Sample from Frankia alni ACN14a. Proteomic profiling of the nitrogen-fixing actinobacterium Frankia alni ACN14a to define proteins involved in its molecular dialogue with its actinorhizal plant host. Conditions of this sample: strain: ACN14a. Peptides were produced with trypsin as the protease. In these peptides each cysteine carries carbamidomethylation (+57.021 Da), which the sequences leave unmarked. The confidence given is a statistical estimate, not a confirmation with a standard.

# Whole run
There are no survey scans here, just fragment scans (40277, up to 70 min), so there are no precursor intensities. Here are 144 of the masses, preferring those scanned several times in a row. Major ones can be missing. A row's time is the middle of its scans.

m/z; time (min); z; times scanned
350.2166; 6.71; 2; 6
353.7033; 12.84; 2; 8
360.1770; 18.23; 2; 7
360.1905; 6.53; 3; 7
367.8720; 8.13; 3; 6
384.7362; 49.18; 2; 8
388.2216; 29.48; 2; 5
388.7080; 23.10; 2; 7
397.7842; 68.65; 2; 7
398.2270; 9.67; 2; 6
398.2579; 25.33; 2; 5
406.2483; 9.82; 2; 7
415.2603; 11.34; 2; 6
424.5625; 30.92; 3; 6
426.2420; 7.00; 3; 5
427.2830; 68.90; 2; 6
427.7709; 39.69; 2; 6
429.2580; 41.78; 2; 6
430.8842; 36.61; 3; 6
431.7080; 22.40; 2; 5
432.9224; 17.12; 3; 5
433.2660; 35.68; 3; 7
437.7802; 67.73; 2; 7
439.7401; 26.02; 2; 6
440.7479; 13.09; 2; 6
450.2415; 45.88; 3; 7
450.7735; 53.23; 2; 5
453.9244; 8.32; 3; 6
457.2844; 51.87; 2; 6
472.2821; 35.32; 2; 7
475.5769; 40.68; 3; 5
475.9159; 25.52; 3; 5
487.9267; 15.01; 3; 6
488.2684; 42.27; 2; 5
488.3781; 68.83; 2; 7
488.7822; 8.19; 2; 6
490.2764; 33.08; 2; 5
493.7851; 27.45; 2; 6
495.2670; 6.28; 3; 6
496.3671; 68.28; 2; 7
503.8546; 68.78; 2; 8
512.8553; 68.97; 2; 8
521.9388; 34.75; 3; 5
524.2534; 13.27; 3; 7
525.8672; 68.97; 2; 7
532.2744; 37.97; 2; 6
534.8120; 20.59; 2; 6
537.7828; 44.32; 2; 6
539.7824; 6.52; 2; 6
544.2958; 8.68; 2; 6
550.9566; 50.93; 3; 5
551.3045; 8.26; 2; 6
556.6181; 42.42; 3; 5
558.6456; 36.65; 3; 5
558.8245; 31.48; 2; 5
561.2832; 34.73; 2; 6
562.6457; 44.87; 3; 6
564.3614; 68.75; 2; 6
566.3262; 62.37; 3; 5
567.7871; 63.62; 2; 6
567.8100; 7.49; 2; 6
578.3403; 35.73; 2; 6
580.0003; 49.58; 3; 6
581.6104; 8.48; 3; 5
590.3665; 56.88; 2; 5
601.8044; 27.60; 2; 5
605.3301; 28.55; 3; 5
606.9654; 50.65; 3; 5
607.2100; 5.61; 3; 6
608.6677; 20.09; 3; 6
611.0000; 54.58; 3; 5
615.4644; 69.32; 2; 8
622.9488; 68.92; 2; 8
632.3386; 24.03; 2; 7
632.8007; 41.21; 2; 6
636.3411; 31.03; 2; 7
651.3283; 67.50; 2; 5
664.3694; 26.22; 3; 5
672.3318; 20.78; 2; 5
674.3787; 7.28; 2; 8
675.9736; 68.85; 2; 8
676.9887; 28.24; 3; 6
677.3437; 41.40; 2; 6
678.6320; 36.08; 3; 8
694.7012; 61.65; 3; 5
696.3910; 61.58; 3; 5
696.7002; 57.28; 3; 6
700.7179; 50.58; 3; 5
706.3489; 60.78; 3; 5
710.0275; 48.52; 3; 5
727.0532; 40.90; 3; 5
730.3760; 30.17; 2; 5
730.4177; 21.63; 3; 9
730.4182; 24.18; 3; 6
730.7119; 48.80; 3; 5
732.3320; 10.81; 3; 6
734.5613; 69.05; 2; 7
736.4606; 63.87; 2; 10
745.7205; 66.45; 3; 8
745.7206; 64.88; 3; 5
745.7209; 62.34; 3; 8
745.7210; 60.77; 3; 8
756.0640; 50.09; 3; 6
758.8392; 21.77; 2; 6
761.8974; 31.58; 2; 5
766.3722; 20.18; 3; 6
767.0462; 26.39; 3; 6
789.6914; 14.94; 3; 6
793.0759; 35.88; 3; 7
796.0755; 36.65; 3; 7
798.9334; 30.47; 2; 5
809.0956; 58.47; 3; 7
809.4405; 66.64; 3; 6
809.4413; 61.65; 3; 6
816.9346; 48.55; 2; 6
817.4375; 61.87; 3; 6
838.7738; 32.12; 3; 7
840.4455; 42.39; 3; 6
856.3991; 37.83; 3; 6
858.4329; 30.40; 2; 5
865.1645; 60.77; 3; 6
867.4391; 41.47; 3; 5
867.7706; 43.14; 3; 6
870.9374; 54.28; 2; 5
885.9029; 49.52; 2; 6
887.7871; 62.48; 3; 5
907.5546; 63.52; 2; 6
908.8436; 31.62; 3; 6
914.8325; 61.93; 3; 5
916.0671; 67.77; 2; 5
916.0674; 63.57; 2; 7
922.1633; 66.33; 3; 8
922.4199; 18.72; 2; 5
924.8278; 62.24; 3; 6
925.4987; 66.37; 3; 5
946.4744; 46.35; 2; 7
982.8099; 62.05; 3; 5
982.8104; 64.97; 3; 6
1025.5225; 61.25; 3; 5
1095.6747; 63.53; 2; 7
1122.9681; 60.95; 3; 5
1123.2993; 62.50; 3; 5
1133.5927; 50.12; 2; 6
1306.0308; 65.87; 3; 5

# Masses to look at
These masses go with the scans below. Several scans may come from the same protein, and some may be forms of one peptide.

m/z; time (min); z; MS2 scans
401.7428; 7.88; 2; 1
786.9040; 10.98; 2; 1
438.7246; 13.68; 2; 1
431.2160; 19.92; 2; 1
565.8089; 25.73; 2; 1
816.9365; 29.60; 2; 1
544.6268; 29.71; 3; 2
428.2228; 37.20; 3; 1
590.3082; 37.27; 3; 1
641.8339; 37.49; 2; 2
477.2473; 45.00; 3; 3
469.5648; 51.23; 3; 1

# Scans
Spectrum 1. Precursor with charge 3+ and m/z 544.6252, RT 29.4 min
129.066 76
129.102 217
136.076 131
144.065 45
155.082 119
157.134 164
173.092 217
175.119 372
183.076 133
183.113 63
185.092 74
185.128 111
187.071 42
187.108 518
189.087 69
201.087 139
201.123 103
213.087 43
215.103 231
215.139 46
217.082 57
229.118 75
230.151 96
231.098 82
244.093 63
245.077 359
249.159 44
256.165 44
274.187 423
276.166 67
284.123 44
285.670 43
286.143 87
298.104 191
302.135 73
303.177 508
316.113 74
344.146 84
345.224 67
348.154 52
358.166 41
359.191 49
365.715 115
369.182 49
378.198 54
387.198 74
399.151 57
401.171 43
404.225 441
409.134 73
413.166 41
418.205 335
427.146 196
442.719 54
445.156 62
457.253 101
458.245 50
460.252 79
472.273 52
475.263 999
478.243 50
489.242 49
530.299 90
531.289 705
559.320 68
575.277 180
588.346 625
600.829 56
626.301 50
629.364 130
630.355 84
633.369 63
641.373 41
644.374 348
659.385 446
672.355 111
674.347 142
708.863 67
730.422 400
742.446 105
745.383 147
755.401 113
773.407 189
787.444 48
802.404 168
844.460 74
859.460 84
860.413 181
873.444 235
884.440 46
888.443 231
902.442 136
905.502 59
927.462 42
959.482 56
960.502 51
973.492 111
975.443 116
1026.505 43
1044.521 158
Interpretation: TKEIAETEAALATQR [99%]
Protein: ATPase involved in DNA repair (FRAAL0957, Q0RS42)
Fragment matches: 175.119 y1; 230.151 b2; 256.165 AAL internal; 284.123 AET-H2O internal; 285.670 y5-H2O 2+; 302.135 AET internal; 303.177 y2; 359.191 b3; 365.715 y7 2+; 378.198 b7-H2O 2+; 404.225 y3; 442.719 b8-H2O 2+; 457.253 y4-H2O; 472.273 b4; 475.263 y4; 478.243 b9-H2O 2+; 588.346 y5; 641.373 y6-H2O; 659.385 y6; 672.355 b6; 730.422 y7; 755.401 b7-H2O; 773.407 b7; 859.460 y8; 884.440 b8-H2O; 902.442 b8; 960.502 y9; 973.492 b9; 1026.505 b10-H2O; 1044.521 b10

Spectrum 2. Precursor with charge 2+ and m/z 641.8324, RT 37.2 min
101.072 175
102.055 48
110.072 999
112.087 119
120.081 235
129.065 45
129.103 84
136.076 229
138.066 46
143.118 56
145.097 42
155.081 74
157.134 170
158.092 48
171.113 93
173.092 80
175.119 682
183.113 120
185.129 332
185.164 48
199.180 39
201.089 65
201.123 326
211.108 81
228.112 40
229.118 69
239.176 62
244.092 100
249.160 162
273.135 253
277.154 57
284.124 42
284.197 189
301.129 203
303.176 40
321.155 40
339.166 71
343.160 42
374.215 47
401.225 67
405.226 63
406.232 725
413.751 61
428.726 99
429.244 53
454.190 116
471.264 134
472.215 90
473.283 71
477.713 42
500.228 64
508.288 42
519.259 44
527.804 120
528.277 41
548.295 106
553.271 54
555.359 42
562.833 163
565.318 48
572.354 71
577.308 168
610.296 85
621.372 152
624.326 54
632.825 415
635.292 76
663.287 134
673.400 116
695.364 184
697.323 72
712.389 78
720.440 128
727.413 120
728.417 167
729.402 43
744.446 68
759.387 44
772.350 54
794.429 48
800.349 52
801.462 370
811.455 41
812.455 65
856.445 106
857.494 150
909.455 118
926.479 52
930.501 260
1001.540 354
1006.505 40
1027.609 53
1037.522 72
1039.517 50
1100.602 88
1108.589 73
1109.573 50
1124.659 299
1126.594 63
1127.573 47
Interpretation: EVQDVFFSRR [99%]
Protein: ATPase involved in DNA repair (FRAAL0957, Q0RS42)
Fragment matches: 101.072 Imm-Q; 102.055 a1; 112.087 Imm-R-NH3; 120.081 Imm-F; 158.092 y1-NH3; 175.119 y1; 201.123 a2; 211.108 b2-H2O; 229.118 b2; 339.166 b3-H2O; 343.160 VQD internal; 401.225 y3-NH3; 406.232 y6 2+; 454.190 b4-H2O; 519.259 y8-NH3 2+; 548.295 y4-NH3; 565.318 y4; 577.308 y9 2+; 632.825 prec-H2O 2+; 695.364 y5-NH3; 712.389 y5; 794.429 y6-NH3; 811.455 y6; 909.455 y7-NH3; 926.479 y7; 1037.522 y8-NH3

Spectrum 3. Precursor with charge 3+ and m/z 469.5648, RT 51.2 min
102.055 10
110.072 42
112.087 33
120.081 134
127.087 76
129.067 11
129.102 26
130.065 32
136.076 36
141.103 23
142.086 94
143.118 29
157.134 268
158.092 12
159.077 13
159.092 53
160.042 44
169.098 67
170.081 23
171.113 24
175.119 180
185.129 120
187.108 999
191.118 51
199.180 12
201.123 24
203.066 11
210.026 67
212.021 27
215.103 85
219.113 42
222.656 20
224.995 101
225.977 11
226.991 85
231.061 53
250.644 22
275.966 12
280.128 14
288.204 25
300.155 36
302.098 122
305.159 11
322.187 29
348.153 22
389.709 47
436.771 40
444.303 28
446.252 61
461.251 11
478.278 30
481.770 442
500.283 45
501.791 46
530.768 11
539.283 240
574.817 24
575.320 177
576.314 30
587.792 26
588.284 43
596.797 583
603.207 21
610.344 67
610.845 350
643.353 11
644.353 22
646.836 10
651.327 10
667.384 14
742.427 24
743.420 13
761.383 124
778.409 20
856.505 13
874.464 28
Interpretation: DVDDALWNRFR [99%]
Protein: ATPase involved in DNA repair (FRAAL0957, Q0RS42)
Fragment matches: 112.087 Imm-R-NH3; 120.081 Imm-F; 157.134 AL-CO internal; 158.092 y1-NH3; 159.092 Imm-W; 175.119 y1; 185.129 AL internal; 187.108 a2; 203.066 DD-CO internal; 215.103 b2; 231.061 DD internal; 300.155 DAL internal; 302.098 DDA internal; 305.159 y2-NH3; 322.187 y2; 389.709 y5 2+; 446.252 y6 2+; 481.770 y7 2+; 530.768 y8-NH3 2+; 539.283 y8 2+; 587.792 y9-H2O 2+; 588.284 y9-NH3 2+; 596.797 y9 2+; 761.383 y5-NH3; 778.409 y5; 874.464 y6-NH3

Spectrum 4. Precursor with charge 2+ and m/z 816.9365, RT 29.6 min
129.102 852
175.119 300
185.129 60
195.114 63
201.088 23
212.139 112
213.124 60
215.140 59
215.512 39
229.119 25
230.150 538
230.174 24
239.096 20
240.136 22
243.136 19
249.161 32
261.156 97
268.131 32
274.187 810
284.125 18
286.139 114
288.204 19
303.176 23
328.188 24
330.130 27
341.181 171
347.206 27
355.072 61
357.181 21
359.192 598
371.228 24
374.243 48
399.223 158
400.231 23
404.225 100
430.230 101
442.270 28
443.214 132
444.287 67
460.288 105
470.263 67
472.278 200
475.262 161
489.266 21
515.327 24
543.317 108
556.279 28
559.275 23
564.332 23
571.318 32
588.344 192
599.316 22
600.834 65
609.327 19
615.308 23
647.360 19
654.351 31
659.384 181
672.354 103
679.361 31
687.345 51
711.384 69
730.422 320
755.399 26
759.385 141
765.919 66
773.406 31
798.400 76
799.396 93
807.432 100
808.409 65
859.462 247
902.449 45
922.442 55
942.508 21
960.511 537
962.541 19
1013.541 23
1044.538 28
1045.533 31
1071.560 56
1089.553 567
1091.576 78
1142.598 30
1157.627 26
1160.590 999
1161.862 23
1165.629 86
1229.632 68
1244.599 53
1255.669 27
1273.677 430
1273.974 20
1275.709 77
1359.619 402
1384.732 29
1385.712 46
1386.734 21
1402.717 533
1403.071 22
Interpretation: TKEIAETEAALATQR as its M+1 isotope [99%]
Protein: ATPase involved in DNA repair (FRAAL0957, Q0RS42)
Fragment matches: 175.119 y1; 185.129 IA internal; 201.088 AE internal; 212.139 b2-H2O; 213.124 b2-NH3; 215.140 EI-CO internal; 230.150 b2; 243.136 EI internal; 303.176 y2; 341.181 b3-H2O; 359.192 b3; 371.228 KEI internal; 404.225 y3; 442.270 KEIA internal; 443.214 b8-NH3 2+; 472.278 b4; 475.262 y4; 543.317 b5; 571.318 y5-NH3; 588.344 y5; 654.351 b6-H2O; 659.384 y6; 672.354 b6; 730.422 y7; 755.399 b7-H2O; 773.406 b7; 807.432 prec-H2O 2+; 859.462 y8; 902.449 b8; 942.508 y9-H2O; 960.511 y9; 1089.553 y10; 1160.590 y11; 1255.669 y12-H2O; 1273.677 y12; 1402.717 y13

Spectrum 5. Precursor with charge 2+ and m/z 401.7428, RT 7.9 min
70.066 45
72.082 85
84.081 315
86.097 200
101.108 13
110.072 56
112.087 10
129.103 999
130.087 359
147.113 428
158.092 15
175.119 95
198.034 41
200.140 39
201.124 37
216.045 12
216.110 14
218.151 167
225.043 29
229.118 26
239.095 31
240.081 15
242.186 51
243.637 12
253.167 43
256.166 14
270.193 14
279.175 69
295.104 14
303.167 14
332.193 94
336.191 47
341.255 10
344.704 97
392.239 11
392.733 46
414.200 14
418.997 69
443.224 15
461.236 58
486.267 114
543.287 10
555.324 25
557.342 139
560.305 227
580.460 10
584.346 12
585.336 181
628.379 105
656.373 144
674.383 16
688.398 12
Interpretation: LRESVAK [95%]
Protein: ATPase involved in DNA repair (FRAAL0957, Q0RS42)
Fragment matches: 72.082 Imm-V; 84.081 Imm-K-NH3; 86.097 Imm-L/I; 101.108 Imm-K; 112.087 Imm-R-NH3; 129.103 y1-H2O; 130.087 y1-NH3; 147.113 y1; 200.140 y2-H2O; 201.124 y2-NH3; 218.151 y2; 243.637 b4 2+; 253.167 b2-NH3; 270.193 b2; 486.267 b4; 557.342 a5; 585.336 b5; 628.379 a6; 656.373 b6
Probably co-isolated: LKVEGQK, charge 2, m/z 401.25; its peaks: 242.186 b2; 332.193 y3; 341.255 b3; 461.236 y4; 560.305 y5; 688.398 y6

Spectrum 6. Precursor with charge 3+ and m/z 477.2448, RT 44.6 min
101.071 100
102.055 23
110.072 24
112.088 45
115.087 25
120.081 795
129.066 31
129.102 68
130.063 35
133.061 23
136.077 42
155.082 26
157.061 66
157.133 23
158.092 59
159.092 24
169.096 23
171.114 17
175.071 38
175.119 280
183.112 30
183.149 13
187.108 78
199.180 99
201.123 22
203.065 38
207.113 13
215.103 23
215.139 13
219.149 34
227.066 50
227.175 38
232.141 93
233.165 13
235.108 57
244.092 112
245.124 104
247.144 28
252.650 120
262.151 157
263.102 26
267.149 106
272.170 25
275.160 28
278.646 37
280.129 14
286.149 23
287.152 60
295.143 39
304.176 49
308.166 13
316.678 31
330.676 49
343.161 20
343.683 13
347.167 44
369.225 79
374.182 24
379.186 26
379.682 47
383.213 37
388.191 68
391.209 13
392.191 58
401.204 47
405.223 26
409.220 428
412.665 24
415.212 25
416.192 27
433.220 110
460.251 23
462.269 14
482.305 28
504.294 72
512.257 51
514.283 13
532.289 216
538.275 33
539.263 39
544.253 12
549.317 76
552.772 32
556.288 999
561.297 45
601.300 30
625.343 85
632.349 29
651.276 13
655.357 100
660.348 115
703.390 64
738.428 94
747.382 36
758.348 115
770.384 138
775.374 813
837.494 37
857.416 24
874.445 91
Interpretation: FREVQDVFFSR [99%]
Protein: ATPase involved in DNA repair (FRAAL0957, Q0RS42)
Fragment matches: 101.071 Imm-Q; 102.055 Imm-E; 112.088 Imm-R-NH3; 120.081 Imm-F; 158.092 y1-NH3; 175.119 y1; 187.108 DV-CO internal; 207.113 FS-CO internal; 215.103 DV internal; 219.149 VF-CO internal; 235.108 FS internal; 244.092 QD internal; 245.124 y2-NH3; 247.144 VF internal; 262.151 y2; 267.149 FF-CO internal; 278.646 y4 2+; 286.149 RE internal; 287.152 b2-NH3; 295.143 FF internal; 304.176 b2; 330.676 b5 2+; 343.161 VQD internal; 379.186 b6-H2O 2+; 379.682 b6-NH3 2+; 388.191 b6 2+; 391.209 y3-H2O; 392.191 y3-NH3; 405.223 a3; 409.220 y3; 415.212 b3-H2O; 416.192 b3-NH3; 433.220 b3; 504.294 a4; 514.283 b4-H2O; 532.289 b4; 538.275 y4-H2O; 539.263 y4-NH3; 556.288 y4; 632.349 a5; 655.357 y5; 660.348 b5; 747.382 a6; 758.348 b6-NH3; 770.384 y6; 775.374 b6; 857.416 b7-NH3; 874.445 b7

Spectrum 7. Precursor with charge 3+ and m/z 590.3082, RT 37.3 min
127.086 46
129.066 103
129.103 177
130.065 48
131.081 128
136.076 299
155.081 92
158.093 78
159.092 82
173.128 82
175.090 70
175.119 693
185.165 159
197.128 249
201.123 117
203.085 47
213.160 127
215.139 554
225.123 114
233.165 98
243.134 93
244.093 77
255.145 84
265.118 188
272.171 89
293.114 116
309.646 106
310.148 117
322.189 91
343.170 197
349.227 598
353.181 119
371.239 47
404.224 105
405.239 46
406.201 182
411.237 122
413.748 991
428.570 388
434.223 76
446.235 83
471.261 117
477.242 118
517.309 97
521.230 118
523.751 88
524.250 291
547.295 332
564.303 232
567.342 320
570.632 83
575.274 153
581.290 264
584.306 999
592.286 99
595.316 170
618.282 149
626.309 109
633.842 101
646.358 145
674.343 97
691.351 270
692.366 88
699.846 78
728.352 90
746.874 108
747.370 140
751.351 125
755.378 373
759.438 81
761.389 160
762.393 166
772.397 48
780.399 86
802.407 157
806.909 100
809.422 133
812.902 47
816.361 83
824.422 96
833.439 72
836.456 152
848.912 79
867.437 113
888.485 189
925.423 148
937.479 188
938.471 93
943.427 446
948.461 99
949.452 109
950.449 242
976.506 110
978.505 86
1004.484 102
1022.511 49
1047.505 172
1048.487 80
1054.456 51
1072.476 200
Interpretation: ELQDRWDEIGRVPR [99%]
Protein: ATPase involved in DNA repair (FRAAL0957, Q0RS42)
Fragment matches: 158.093 y1-NH3; 159.092 Imm-W; 175.119 y1; 197.128 VP internal; 215.139 a2; 225.123 b2-H2O; 243.134 b2; 244.093 QD internal; 255.145 y2-NH3; 272.171 y2; 349.227 y6 2+; 353.181 b3-H2O; 371.239 y3; 405.239 y7-NH3 2+; 413.748 y7 2+; 471.261 y8 2+; 547.295 y13 3+; 564.303 y9 2+; 567.342 y5-NH3; 584.306 prec-H2O 3+; 633.842 y10-NH3 2+; 691.351 y11-NH3 2+; 699.846 b11 2+; 755.378 y12-NH3 2+; 925.423 b7-H2O; 943.427 b7; 1054.456 b8-H2O; 1072.476 b8

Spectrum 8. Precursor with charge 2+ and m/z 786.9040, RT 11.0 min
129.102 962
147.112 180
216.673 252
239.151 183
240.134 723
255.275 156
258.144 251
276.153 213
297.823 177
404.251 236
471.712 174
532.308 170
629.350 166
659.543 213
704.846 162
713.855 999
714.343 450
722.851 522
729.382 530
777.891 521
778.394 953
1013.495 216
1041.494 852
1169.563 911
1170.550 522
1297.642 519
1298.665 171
Interpretation: DAELRDNQVQKEK [99%]
Protein: ATPase involved in DNA repair (FRAAL0957, Q0RS42)
Fragment matches: 129.102 y1-H2O; 147.112 y1; 258.144 y2-H2O; 276.153 y2; 404.251 y3; 471.712 b8 2+; 532.308 y4; 629.350 y10 2+; 704.846 b12-H2O 2+; 713.855 b12 2+; 729.382 y12 2+; 777.891 prec-H2O 2+; 778.394 prec-NH3 2+; 1013.495 a9; 1041.494 b9; 1169.563 b10; 1297.642 b11

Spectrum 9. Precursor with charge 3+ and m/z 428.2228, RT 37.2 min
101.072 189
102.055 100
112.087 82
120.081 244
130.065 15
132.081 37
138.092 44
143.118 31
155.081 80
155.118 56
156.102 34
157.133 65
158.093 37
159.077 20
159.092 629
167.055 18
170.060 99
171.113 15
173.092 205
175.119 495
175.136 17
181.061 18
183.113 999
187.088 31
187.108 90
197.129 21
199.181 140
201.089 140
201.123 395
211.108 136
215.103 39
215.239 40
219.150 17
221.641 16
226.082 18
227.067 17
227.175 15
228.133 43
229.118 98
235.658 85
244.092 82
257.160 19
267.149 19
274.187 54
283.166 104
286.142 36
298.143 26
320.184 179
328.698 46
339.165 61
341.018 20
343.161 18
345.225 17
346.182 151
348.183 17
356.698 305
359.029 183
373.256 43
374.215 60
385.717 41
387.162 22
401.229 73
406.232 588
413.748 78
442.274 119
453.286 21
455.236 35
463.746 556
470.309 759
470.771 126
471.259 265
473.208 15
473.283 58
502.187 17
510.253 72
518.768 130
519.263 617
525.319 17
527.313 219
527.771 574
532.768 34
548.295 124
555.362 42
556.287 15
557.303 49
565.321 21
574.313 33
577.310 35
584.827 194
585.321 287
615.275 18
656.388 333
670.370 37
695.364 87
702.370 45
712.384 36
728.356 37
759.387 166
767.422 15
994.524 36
The same neutral mass as scan 2, at another charge and at about the same time. Recurring here: that scan's b2, y1, y4, y5, y6 2+ and y9 2+.
Interpretation: EVQDVFFSRR [99%]
Protein: ATPase involved in DNA repair (FRAAL0957, Q0RS42)
Fragment matches: 101.072 Imm-Q; 102.055 a1; 112.087 Imm-R-NH3; 120.081 Imm-F; 158.093 y1-NH3; 175.119 y1; 201.123 a2; 211.108 b2-H2O; 229.118 b2; 283.166 y4 2+; 339.165 b3-H2O; 343.161 VQD internal; 348.183 y5-NH3 2+; 356.698 y5 2+; 401.229 y3-NH3; 406.232 y6 2+; 455.236 y7-NH3 2+; 463.746 y7 2+; 518.768 y8-H2O 2+; 519.263 y8-NH3 2+; 527.771 y8 2+; 548.295 y4-NH3; 565.321 y4; 577.310 y9 2+; 695.364 y5-NH3; 712.384 y5

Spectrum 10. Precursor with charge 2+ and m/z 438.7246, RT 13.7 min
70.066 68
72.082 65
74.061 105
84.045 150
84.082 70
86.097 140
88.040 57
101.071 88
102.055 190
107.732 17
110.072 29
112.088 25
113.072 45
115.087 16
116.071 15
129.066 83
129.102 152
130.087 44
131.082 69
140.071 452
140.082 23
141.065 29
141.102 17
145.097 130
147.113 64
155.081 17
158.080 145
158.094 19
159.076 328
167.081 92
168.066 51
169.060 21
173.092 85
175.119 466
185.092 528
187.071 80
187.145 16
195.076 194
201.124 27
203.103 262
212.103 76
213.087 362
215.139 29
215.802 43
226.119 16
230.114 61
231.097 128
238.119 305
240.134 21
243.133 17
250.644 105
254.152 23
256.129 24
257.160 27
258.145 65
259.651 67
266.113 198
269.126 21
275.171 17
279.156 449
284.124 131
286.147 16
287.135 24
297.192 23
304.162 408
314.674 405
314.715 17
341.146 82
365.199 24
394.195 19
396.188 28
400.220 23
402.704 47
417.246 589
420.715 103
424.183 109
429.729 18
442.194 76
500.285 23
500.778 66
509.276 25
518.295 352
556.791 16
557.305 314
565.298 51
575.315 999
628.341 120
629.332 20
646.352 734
Interpretation: ETAGTLER [99%]
Protein: ATPase involved in DNA repair (FRAAL0957, Q0RS42)
Fragment matches: 74.061 Imm-T; 84.045 Imm-E-H2O; 86.097 Imm-L/I; 101.071 AG-CO internal; 102.055 a1; 112.088 Imm-R-NH3; 129.066 AG internal; 131.082 GT-CO internal; 141.065 GT-H2O internal; 145.097 TA-CO internal; 155.081 TA-H2O internal; 158.094 y1-NH3; 159.076 GT internal; 173.092 TA internal; 175.119 y1; 187.145 TL-CO internal; 203.103 a2; 212.103 TAG-H2O internal; 213.087 b2-H2O; 215.139 TL internal; 230.114 TAG internal; 231.097 b2; 243.133 LE internal; 250.644 y4-H2O 2+; 259.651 y4 2+; 279.156 y5-H2O 2+; 284.124 b3-H2O; 286.147 y2-H2O; 287.135 y2-NH3; 304.162 y2; 314.674 y6-H2O 2+; 341.146 b4-H2O; 365.199 y7-H2O 2+; 400.220 y3-NH3; 417.246 y3; 442.194 b5-H2O; 500.285 y4-H2O; 518.295 y4; 557.305 y5-H2O; 575.315 y5; 628.341 y6-H2O; 629.332 y6-NH3; 646.352 y6

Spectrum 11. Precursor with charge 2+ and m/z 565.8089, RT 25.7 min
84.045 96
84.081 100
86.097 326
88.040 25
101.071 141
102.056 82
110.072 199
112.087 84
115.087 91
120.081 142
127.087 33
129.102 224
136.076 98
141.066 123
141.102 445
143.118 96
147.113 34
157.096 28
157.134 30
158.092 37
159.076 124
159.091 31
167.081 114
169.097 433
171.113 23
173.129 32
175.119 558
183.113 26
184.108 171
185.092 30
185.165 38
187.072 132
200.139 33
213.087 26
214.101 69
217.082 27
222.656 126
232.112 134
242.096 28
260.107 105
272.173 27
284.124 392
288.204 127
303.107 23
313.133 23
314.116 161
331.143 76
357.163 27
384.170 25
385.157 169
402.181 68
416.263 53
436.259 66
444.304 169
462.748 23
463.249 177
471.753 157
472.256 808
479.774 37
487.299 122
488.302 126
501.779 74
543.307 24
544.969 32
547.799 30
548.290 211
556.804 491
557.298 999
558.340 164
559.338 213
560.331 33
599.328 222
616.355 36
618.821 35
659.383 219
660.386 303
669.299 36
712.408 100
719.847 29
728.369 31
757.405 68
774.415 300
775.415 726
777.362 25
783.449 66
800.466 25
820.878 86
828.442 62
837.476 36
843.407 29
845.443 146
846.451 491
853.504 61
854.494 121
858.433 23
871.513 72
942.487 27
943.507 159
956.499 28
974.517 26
Interpretation: QMAAIGDRLR [99%]
Protein: ATPase involved in DNA repair (FRAAL0957, Q0RS42)
Fragment matches: 84.045 Imm-Q-NH3; 86.097 Imm-L/I; 88.040 Imm-D; 101.071 a1; 112.087 Imm-R-NH3; 158.092 y1-NH3; 175.119 y1; 232.112 a2; 242.096 b2-H2O; 260.107 b2; 288.204 y2; 313.133 b3-H2O; 314.116 b3-NH3; 331.143 b3; 384.170 b4-H2O; 385.157 b4-NH3; 402.181 b4; 436.259 y8 2+; 444.304 y3; 501.779 y9 2+; 556.804 prec-H2O 2+; 557.298 prec-NH3 2+; 559.338 y4; 599.328 y5-NH3; 616.355 y5; 669.299 b7-H2O; 712.408 y6-NH3; 783.449 y7-NH3; 800.466 y7; 843.407 b8; 853.504 y8-H2O; 854.494 y8-NH3; 871.513 y8; 956.499 b9

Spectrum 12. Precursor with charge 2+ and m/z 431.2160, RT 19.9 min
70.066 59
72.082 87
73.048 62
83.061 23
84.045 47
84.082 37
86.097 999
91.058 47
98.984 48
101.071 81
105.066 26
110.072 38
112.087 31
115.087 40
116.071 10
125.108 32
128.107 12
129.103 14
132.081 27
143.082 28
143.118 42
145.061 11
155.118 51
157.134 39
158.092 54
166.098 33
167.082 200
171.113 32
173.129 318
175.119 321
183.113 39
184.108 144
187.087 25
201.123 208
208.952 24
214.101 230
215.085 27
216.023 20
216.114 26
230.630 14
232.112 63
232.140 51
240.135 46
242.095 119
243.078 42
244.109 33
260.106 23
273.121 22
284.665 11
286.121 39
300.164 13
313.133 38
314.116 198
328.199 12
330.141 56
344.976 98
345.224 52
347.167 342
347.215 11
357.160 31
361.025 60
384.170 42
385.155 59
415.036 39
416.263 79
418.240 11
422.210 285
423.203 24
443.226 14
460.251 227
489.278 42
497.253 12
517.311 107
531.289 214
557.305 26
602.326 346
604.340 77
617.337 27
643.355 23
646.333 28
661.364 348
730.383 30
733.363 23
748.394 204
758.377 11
Relative to scan 11, this peptide measures about 269.19 Da lighter. Recurring here: scan 11's b2 and y1. Moved by the same mass: scan 11's y5 to 347.167 (y3 here), y7 to 531.289 (y5 here), y8 to 602.326 (y6 here).
Interpretation: QMAAIGDR [99%]
Protein: ATPase involved in DNA repair (FRAAL0957, Q0RS42)
Fragment matches: 84.045 Imm-Q-NH3; 86.097 Imm-L/I; 101.071 a1; 112.087 Imm-R-NH3; 115.087 AA-CO internal; 143.082 AA internal; 143.118 IG-CO internal; 158.092 y1-NH3; 171.113 IG internal; 175.119 y1; 230.630 y4 2+; 232.112 a2; 242.095 b2-H2O; 243.078 b2-NH3; 260.106 b2; 273.121 y2-NH3; 313.133 b3-H2O; 314.116 b3-NH3; 330.141 y3-NH3; 347.167 y3; 384.170 b4-H2O; 385.155 b4-NH3; 422.210 prec-H2O 2+; 443.226 y4-NH3; 460.251 y4; 497.253 b5-H2O; 531.289 y5; 602.326 y6; 733.363 y7
Probably co-isolated: LSGSTALGR, charge 2, m/z 431.24; its peaks: 201.123 b2; 232.140 y2; 345.224 y3; 416.263 y4; 517.311 y5; 604.340 y6; 661.364 y7; 748.394 y8

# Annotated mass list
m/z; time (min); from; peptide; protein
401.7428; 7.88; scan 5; LRESVAK; ATPase involved in DNA repair (Q0RS42)
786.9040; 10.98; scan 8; DAELRDNQVQKEK; ATPase involved in DNA repair (Q0RS42)
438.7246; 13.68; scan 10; ETAGTLER; ATPase involved in DNA repair (Q0RS42)
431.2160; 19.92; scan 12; QMAAIGDR; ATPase involved in DNA repair (Q0RS42)
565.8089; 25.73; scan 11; QMAAIGDRLR; ATPase involved in DNA repair (Q0RS42)
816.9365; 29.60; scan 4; TKEIAETEAALATQR as its M+1 isotope; ATPase involved in DNA repair (Q0RS42)
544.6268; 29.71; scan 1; TKEIAETEAALATQR; ATPase involved in DNA repair (Q0RS42)
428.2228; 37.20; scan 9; EVQDVFFSRR; ATPase involved in DNA repair (Q0RS42)
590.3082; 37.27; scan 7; ELQDRWDEIGRVPR; ATPase involved in DNA repair (Q0RS42)
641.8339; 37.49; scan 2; EVQDVFFSRR; ATPase involved in DNA repair (Q0RS42)
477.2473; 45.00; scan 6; FREVQDVFFSR; ATPase involved in DNA repair (Q0RS42)
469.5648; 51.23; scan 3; DVDDALWNRFR; ATPase involved in DNA repair (Q0RS42)

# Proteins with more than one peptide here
- Scans 1, 2, 3, 4, 5, 6, 7, 8, 9, 10, 11 and 12: 10 peptides of ATPase involved in DNA repair (FRAAL0957, Q0RS42). These scans cover residues 276-296, 304-316, 338-369, 390-396 and 410-424 of its 432 residues.